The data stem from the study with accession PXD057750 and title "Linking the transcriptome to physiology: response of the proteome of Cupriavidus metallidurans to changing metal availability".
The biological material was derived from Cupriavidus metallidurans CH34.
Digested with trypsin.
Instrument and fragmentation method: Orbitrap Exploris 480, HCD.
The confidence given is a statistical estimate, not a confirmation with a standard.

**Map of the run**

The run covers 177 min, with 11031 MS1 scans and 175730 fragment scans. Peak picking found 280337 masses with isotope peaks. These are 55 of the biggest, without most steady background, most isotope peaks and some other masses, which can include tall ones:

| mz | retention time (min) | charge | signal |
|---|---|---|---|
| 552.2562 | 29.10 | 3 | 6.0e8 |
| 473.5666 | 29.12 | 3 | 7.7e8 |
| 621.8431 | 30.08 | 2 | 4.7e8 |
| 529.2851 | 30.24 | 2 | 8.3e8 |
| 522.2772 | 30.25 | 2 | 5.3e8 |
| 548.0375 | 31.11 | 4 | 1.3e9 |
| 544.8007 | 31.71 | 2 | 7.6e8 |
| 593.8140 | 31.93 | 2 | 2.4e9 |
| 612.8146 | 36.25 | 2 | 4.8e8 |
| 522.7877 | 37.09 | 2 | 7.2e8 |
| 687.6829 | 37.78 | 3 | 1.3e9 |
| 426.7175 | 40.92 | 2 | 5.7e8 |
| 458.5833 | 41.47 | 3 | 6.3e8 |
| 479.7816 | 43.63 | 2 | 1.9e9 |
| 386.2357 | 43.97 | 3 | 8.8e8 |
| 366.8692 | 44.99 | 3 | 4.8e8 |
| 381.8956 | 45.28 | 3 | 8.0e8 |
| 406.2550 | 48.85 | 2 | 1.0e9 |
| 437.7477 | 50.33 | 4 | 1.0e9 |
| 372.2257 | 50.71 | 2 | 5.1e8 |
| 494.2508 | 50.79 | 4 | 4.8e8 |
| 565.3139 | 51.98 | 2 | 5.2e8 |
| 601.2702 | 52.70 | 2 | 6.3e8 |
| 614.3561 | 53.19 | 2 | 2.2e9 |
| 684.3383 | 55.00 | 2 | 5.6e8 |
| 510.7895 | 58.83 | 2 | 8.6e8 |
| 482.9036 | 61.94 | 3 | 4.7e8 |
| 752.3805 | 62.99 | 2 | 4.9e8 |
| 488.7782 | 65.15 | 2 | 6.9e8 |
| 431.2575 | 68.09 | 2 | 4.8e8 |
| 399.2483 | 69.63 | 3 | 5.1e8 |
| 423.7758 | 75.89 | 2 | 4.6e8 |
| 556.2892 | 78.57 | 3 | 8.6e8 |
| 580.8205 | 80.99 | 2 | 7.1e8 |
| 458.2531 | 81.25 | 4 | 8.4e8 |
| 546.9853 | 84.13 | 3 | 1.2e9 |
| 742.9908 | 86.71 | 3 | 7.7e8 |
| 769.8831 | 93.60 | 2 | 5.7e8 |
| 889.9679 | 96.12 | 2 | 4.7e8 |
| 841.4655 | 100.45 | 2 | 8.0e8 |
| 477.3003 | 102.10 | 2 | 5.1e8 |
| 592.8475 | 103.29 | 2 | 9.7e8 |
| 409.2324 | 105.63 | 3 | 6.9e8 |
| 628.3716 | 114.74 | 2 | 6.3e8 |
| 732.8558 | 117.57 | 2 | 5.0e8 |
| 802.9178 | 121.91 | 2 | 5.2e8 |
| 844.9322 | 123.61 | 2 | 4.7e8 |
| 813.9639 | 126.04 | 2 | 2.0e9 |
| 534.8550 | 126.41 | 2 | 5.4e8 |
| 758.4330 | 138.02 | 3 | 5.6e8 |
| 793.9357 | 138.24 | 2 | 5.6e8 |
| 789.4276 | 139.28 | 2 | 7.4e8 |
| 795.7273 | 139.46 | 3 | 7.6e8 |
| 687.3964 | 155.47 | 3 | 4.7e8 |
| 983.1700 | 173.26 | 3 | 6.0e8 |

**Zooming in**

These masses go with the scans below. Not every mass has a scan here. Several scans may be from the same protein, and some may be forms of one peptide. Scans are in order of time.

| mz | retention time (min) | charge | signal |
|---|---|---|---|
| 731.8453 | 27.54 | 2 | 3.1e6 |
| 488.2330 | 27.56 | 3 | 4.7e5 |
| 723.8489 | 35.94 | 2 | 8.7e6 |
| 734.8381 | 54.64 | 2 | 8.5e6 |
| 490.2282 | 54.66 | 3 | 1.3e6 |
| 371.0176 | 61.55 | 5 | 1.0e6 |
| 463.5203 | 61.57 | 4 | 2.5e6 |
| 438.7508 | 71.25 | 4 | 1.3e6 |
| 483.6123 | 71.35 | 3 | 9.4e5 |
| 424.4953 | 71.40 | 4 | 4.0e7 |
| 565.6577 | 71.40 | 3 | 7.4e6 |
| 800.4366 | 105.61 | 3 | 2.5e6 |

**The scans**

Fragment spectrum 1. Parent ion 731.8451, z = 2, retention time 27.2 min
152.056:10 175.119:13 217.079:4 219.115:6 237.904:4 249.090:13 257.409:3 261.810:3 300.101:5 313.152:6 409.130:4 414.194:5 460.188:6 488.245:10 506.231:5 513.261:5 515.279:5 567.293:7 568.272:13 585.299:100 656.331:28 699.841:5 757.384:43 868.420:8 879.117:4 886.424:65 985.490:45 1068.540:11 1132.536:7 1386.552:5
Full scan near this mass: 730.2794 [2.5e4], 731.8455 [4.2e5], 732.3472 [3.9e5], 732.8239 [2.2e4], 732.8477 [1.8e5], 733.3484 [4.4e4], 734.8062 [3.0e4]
Proposed sequence: AASTM[Oxidation]VETAPPSER
Chance of being right: 0.99
Alternative assignments: none found
Matched peaks: y1 = 175.119 | TM[Oxidation] internal = 249.090 | b4-18 = 313.152 | b5-18 = 460.188 | y4 = 488.245 | y5-18 = 567.293 | y5-17 = 568.272 | y5 = 585.299 | y6 = 656.331 | parent-64^2 = 699.841 | y7 = 757.384 | y8-18 = 868.420 | y8 = 886.424 | y9 = 985.490 | y10 = 1132.536

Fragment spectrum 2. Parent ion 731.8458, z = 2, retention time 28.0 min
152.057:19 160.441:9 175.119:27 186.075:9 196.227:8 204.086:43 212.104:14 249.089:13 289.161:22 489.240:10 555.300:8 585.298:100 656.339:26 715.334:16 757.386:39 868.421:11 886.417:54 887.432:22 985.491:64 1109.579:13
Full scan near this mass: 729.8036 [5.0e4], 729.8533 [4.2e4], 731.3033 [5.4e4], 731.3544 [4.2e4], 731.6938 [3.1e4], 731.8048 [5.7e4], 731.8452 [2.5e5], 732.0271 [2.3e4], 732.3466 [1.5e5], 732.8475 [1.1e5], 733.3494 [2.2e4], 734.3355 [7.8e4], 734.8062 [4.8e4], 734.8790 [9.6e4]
Same precursor as scan 1. Recurring here: that scan's y1, y5, y6, y7, y8 and y9.
Proposed sequence: AASTM[Oxidation]VETAPPSER
Chance of being right: 0.90
Alternative assignments: none found
Matched peaks: y1 = 175.119 | b3-18 = 212.104 | TM[Oxidation] internal = 249.089 | y5 = 585.298 | y6 = 656.339 | y7 = 757.386 | y8-18 = 868.421 | y8 = 886.417 | y9 = 985.491

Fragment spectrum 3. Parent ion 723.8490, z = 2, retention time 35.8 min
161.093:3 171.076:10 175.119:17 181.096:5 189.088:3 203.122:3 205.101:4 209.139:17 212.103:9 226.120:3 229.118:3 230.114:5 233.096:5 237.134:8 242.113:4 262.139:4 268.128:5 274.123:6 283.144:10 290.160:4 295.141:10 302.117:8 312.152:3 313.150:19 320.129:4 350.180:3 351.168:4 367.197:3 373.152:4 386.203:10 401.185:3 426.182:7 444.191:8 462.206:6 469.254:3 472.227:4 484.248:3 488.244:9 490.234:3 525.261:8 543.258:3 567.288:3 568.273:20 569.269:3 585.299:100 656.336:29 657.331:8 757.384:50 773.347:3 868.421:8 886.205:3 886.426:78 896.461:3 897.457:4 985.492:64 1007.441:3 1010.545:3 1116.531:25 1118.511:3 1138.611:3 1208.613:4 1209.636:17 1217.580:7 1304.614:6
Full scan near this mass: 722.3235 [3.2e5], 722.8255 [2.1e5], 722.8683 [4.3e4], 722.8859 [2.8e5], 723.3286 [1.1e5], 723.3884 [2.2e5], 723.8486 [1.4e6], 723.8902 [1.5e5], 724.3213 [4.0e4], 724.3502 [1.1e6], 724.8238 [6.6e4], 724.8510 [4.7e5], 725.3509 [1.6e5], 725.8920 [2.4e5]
Against scan 1, this peptide measures about 15.99 Da lighter. The peaks in common include scan 1's y1, y4, y5, y6, y7, y8 and y9. Moved by the same mass: that scan's y10 to 1116.531.
Proposed sequence: AASTMVETAPPSER
Chance of being right: 0.99
Alternative assignments: none found
Matched peaks: ST-28 internal = 161.093 | ST-18 internal = 171.076 | y1 = 175.119 | ST internal = 189.088 | TM-28 internal = 205.101 | b3-18 = 212.103 | VE internal = 229.118 | b3 = 230.114 | TM internal = 233.096 | STM-18 internal = 302.117 | b4-18 = 313.150 | STM internal = 320.129 | TAPP internal = 367.197 | b5-18 = 444.191 | b5 = 462.206 | y9-18^2 = 484.248 | y4 = 488.244 | b6-18 = 543.258 | y5-18 = 567.288 | y5-17 = 568.273 | y5 = 585.299 | y6 = 656.336 | y7 = 757.384 | b8-18 = 773.347 | y8-18 = 868.421 | y8 = 886.426 | y9 = 985.492 | y10 = 1116.531 | y11 = 1217.580 | y12 = 1304.614

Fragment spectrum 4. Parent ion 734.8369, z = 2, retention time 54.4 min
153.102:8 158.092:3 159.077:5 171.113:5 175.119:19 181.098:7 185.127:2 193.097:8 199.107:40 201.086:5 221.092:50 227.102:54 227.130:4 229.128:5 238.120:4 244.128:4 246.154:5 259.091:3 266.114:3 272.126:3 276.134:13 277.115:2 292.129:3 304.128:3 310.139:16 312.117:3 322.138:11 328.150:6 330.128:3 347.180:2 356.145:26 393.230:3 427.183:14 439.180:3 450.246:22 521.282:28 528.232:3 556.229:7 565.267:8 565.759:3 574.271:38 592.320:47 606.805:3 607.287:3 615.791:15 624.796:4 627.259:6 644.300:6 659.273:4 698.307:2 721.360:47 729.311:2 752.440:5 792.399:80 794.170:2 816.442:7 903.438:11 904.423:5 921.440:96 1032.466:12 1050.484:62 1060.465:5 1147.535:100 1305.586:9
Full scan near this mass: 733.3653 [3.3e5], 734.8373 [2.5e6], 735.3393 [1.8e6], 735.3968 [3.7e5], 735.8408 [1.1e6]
Proposed sequence: YGTPEEAEAAGFAR
Chance of being right: 0.99
Alternative assignments: none found
Matched peaks: y1-17 = 158.092 | GT internal = 159.077 | TP-28 internal = 171.113 | y1 = 175.119 | TP-18 internal = 181.098 | a2 = 193.097 | TP internal = 199.107 | EA internal = 201.086 | b2 = 221.092 | PE internal = 227.102 | y2-17 = 229.128 | y2 = 246.154 | EE internal = 259.091 | AGF internal = 276.134 | b3-18 = 304.128 | TPE-18 internal = 310.139 | EEA-18 internal = 312.117 | b3 = 322.138 | TPE internal = 328.150 | EEA internal = 330.128 | PEE internal = 356.145 | PEEA internal = 427.183 | y4 = 450.246 | y5 = 521.282 | y11-18^2 = 565.267 | y11-17^2 = 565.759 | y11^2 = 574.271 | y6 = 592.320 | y12-18^2 = 615.791 | y12^2 = 624.796 | PEEAEA internal = 627.259 | y13-18^2 = 644.300 | b6-18 = 659.273 | y7 = 721.360 | y8 = 792.399 | y9-18 = 903.438 | y9 = 921.440 | y10-18 = 1032.466 | y10 = 1050.484 | y11 = 1147.535

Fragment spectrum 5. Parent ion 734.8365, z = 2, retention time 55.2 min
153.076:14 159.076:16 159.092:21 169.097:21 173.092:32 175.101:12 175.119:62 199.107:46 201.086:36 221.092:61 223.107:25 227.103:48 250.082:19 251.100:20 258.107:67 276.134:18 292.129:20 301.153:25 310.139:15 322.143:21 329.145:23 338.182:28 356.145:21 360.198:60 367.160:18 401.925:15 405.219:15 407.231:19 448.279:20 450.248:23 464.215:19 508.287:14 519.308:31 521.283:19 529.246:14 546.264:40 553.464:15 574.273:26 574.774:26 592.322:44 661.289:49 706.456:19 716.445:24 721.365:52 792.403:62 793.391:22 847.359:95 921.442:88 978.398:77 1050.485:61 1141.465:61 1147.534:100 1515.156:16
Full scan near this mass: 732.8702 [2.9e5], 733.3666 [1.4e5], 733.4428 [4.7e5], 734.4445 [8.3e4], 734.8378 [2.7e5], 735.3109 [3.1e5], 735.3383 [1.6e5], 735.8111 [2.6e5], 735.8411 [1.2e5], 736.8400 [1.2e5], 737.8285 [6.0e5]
Same precursor as scan 4. The peaks in common include that scan's y5, y6, y7, y8, y9, y10, y11 and y11^2.
Proposed sequence: YGTPEEAEAAGFAR
Chance of being right: 0.99
Alternative assignments: none found
Matched peaks: y1 = 175.119 | b2 = 221.092 | AGF internal = 276.134 | b3 = 322.143 | PEE internal = 356.145 | y4 = 450.248 | y5 = 521.283 | y11^2 = 574.273 | y11^2 M+1 = 574.774 | y6 = 592.322 | y7 = 721.365 | y8 = 792.403 | y9 = 921.442 | y10 = 1050.485 | y11 = 1147.534
Apparently also in the isolation window: AEGAYMWDADGQR (2+), giving b2 = 201.086 | b3 = 258.107 | b4 = 329.145 | y3 = 360.198 | y5 = 546.264 | y6 = 661.289

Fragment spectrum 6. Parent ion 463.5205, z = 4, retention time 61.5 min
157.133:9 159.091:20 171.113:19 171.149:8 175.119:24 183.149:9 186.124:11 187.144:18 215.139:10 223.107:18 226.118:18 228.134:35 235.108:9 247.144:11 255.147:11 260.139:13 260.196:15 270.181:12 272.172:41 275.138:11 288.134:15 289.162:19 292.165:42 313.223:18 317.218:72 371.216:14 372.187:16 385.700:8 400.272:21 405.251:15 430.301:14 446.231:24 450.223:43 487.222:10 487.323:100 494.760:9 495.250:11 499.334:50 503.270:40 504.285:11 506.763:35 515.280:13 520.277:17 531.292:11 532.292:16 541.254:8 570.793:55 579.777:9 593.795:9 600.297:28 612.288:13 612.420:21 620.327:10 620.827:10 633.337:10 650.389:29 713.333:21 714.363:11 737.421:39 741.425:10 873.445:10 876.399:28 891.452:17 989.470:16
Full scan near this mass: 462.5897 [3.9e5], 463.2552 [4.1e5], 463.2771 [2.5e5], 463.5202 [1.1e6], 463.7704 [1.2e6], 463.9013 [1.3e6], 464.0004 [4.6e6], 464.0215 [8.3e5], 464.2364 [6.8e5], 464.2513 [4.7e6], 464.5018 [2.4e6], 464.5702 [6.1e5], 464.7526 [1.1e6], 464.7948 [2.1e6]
Proposed sequence: RVFETHEIQVLVKPR
Chance of being right: 0.99
Alternative assignments: none found
Matched peaks: y1 = 175.119 | y2-17 = 255.147 | y2 = 272.172 | b6^2 = 385.700 | y3 = 400.272 | b7^2 = 450.223 | y4 = 499.334 | b8^2 = 506.763 | b4 = 532.292 | b9^2 = 570.793 | y5 = 612.420 | b10^2 = 620.327 | b10^2 M+1 = 620.827 | b5 = 633.337

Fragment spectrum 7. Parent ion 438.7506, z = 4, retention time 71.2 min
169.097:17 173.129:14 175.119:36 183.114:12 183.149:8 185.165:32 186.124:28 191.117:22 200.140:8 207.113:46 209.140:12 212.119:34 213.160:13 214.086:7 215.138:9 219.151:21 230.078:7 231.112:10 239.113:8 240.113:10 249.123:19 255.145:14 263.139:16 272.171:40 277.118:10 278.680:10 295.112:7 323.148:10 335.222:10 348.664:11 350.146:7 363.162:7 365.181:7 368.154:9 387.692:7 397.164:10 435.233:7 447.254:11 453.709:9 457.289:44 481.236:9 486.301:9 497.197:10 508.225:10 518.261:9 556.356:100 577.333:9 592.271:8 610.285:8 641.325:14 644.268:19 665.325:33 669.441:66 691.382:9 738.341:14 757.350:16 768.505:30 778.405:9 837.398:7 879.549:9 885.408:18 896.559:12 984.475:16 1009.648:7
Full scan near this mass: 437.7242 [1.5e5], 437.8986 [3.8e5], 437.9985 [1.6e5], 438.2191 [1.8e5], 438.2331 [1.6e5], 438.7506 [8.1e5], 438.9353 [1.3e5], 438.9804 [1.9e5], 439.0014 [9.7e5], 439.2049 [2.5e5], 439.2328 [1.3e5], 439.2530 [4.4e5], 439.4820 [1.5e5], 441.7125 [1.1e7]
Proposed sequence: VFETHEIQVLVK[Carbamidomethyl]PR
Chance of being right: 0.90
Alternative assignments: none found
Matched peaks: y1 = 175.119 | VL-28 internal = 185.165 | y4^3 = 186.124 | VL internal = 213.160 | a2 = 219.151 | TH internal = 239.113 | FE-28 internal = 249.123 | y2-17 = 255.145 | y2 = 272.171 | FE internal = 277.118 | y4^2 = 278.680 | y5^2 = 335.222 | ETH-18 internal = 350.146 | b6-18^2 = 363.162 | ETH internal = 368.154 | y3 = 457.289 | THEI internal = 481.236 | ETHE internal = 497.197 | y4 = 556.356 | y5 = 669.441 | y6 = 768.505 | y7-17 = 879.549 | y7 = 896.559 | b8 = 984.475 | y8 = 1009.648

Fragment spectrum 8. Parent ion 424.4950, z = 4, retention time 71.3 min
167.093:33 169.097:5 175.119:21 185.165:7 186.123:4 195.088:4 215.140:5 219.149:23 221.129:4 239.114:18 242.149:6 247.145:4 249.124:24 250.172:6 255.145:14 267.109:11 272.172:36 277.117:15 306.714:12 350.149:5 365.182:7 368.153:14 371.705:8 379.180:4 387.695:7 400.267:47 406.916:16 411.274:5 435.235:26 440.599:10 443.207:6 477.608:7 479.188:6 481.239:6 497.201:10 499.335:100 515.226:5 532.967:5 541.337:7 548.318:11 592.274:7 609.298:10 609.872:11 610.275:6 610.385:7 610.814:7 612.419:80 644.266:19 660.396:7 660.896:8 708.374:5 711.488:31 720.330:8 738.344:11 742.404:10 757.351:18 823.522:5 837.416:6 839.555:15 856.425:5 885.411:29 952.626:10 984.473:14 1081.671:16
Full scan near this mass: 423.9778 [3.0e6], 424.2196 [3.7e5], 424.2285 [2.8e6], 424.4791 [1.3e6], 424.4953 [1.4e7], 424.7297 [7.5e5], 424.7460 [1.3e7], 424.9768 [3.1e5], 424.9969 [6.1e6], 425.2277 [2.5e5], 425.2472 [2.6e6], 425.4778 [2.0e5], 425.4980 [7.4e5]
Relative to scan 7, the neutral mass is about 57.02 Da lighter. Recurring here: that scan's b8, y1 and y2. Shifted by that mass, divided by the ion's charge: scan 7's y3 to 400.267, y4 to 499.335, y4^2 to 250.172, y5 to 612.419, y5^2 to 306.714.
Proposed sequence: VFETHEIQVLVKPR
Chance of being right: 0.99
Alternative assignments: none found
Matched peaks: y1 = 175.119 | a2 = 219.149 | TH internal = 239.114 | IQ internal = 242.149 | b2 = 247.145 | FE-28 internal = 249.124 | y4^2 = 250.172 | y2-17 = 255.145 | HE internal = 267.109 | y2 = 272.172 | FE internal = 277.117 | y5^2 = 306.714 | y3 = 400.267 | y10^3 = 406.916 | y11^3 = 440.599 | THEI internal = 481.239 | ETHE internal = 497.201 | y4 = 499.335 | FETH internal = 515.226 | y9^2 = 541.337 | y10^2 = 609.872 | y5 = 612.419 | y11^2 = 660.396 | y11^2 M+1 = 660.896 | y6 = 711.488 | y7 = 839.555 | b7 = 856.425 | y8 = 952.626 | b8 = 984.473 | y9 = 1081.671

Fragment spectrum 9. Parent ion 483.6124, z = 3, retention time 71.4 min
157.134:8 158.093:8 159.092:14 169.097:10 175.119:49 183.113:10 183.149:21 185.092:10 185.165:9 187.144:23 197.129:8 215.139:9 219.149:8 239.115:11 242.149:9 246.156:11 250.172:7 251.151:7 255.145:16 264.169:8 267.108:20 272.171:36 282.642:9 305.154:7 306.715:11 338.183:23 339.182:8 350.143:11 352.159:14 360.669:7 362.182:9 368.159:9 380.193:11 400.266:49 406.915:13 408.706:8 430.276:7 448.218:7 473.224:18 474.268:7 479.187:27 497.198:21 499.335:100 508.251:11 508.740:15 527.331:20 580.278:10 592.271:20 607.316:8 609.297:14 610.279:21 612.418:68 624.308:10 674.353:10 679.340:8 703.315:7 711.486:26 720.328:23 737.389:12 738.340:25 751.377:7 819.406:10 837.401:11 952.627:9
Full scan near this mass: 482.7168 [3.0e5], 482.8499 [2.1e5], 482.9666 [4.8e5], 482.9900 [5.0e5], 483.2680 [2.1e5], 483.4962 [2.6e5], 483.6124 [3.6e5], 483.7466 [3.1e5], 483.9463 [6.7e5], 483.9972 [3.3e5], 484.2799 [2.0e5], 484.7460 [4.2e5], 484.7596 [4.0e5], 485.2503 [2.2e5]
Against scan 8, the neutral mass is about 246.14 Da lighter. The peaks in common include that scan's y3, y4, y4^2, y5, y5^2, y6, y8 and y10^3. Shifted by that mass: that scan's b7 to 610.279 (b5 here), b8 to 738.340 (b6 here).
Proposed sequence: ETHEIQVLVKPR
Chance of being right: 0.99
Alternative assignments: none found
Matched peaks: y1-17 = 158.093 | y1 = 175.119 | TH internal = 239.115 | IQ internal = 242.149 | y4^2 = 250.172 | y2-17 = 255.145 | HE internal = 267.108 | y2 = 272.171 | y5^2 = 306.715 | b3-18 = 350.143 | b6-18^2 = 360.669 | HEI-18 internal = 362.182 | b3 = 368.159 | HEI internal = 380.193 | y3 = 400.266 | y10^3 = 406.915 | b4-18 = 479.187 | b4 = 497.198 | y4 = 499.335 | HEIQ internal = 508.251 | b5-18 = 592.271 | b5 = 610.279 | y5 = 612.418 | y6 = 711.486 | b6-18 = 720.328 | b6 = 738.340 | b7-18 = 819.406 | b7 = 837.401 | y8 = 952.627

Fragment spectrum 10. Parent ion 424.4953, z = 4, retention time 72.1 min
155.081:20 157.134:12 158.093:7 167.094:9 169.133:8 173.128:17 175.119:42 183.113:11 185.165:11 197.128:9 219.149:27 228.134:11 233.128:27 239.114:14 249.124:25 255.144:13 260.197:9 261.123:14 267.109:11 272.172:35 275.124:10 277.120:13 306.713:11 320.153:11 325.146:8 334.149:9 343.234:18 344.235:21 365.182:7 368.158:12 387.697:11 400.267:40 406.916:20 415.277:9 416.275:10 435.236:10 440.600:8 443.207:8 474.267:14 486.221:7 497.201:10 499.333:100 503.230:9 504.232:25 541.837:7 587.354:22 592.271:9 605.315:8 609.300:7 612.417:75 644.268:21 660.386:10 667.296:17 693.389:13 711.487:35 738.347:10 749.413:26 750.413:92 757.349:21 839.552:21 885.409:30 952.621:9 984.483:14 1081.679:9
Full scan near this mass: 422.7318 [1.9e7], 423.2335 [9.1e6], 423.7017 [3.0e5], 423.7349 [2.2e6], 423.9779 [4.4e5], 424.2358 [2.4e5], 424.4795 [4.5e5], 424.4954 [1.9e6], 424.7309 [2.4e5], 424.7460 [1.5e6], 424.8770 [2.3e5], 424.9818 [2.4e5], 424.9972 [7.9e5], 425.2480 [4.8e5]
Same precursor as scan 8. Recurring here: scan 8's y5^2, y6, y7, y8, y9, y10^3, y11^2 and y11^3.
Proposed sequence: VFETHEIQVLVKPR
Chance of being right: 0.99
Alternative assignments: none found
Matched peaks: y1-17 = 158.093 | y1 = 175.119 | a2 = 219.149 | QV internal = 228.134 | TH internal = 239.114 | FE-28 internal = 249.124 | y2-17 = 255.144 | HE internal = 267.109 | y2 = 272.172 | FE internal = 277.120 | y5^2 = 306.713 | ETH internal = 368.158 | y3 = 400.267 | y10^3 = 406.916 | y11^3 = 440.600 | ETHE internal = 497.201 | y4 = 499.333 | y5 = 612.417 | y11^2 = 660.386 | y6 = 711.487 | y7 = 839.552 | y8 = 952.621 | b8 = 984.483 | y9 = 1081.679

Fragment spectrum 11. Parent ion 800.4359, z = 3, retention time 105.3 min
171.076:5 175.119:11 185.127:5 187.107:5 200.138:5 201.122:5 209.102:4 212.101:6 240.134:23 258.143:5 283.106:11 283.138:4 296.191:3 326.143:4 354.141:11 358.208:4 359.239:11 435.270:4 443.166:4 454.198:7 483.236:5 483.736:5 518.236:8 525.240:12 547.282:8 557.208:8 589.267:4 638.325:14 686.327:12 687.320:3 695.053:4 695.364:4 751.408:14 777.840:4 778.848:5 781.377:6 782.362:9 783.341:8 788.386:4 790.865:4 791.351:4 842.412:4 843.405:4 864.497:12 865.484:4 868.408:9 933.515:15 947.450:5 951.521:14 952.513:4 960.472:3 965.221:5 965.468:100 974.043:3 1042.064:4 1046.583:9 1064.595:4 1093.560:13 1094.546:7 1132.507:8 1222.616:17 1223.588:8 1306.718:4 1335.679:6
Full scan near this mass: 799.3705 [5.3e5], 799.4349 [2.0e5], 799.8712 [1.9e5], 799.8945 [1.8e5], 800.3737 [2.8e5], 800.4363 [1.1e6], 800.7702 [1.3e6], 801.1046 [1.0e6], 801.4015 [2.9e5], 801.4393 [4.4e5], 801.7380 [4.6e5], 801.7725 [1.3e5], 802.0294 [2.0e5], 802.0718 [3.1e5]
Proposed sequence: STQHALLISLIEKPSSGYDLAR
Chance of being right: 0.99
Alternative assignments: none found
Matched peaks: b2-18 = 171.076 | y1 = 175.119 | AL internal = 185.127 | IS internal = 201.122 | HA internal = 209.102 | EK-18 internal = 240.134 | EK internal = 258.143 | y3 = 359.239 | HALL internal = 435.270 | b4 = 454.198 | y9^2 = 483.236 | y9^2 M+1 = 483.736 | b5 = 525.240 | y10^2 = 547.282 | b6 = 638.325 | y19^3 = 695.053 | b7 = 751.408 | y7 = 781.377 | b8 = 864.497 | y8 = 868.408 | b9-18 = 933.515 | y9-18 = 947.450 | b9 = 951.521 | y9 = 965.468 | y19^2 = 1042.064 | b10-18 = 1046.583 | b10 = 1064.595 | y10 = 1093.560 | y11 = 1222.616 | b12 = 1306.718 | y12 = 1335.679

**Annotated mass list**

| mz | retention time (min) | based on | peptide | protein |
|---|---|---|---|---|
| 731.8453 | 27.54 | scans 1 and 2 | AASTM[Oxidation]VETAPPSER | Uncharacterized protein (Q1LPL9) |
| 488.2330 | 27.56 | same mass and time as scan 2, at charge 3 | AASTM[Oxidation]VETAPPSER | Uncharacterized protein (Q1LPL9) |
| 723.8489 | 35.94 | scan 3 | AASTMVETAPPSER | Uncharacterized protein (Q1LPL9) |
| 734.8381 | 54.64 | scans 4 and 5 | YGTPEEAEAAGFAR | Uncharacterized protein (Q1LPL9) |
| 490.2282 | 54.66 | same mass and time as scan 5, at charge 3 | YGTPEEAEAAGFAR | Uncharacterized protein (Q1LPL9) |
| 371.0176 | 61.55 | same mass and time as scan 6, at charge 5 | RVFETHEIQVLVKPR | Uncharacterized protein (Q1LPL9) |
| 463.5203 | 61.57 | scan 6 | RVFETHEIQVLVKPR | Uncharacterized protein (Q1LPL9) |
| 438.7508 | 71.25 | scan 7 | VFETHEIQVLVK[Carbamidomethyl]PR | Uncharacterized protein (Q1LPL9) |
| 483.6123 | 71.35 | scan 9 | ETHEIQVLVKPR | Uncharacterized protein (Q1LPL9) |
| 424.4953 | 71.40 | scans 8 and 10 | VFETHEIQVLVKPR | Uncharacterized protein (Q1LPL9) |
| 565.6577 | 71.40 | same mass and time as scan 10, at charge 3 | VFETHEIQVLVKPR | Uncharacterized protein (Q1LPL9) |
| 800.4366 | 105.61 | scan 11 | STQHALLISLIEKPSSGYDLAR | Transcriptional regulator, PadR-like family (Q1LH31) |

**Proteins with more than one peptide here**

- Scans 1, 2, 3, 4, 5, 6, 7, 8, 9 and 10: 5 peptides of Uncharacterized protein (Rmet_1021, Q1LPL9). These scans cover residues 10-24 and 44-71 of its 79 residues.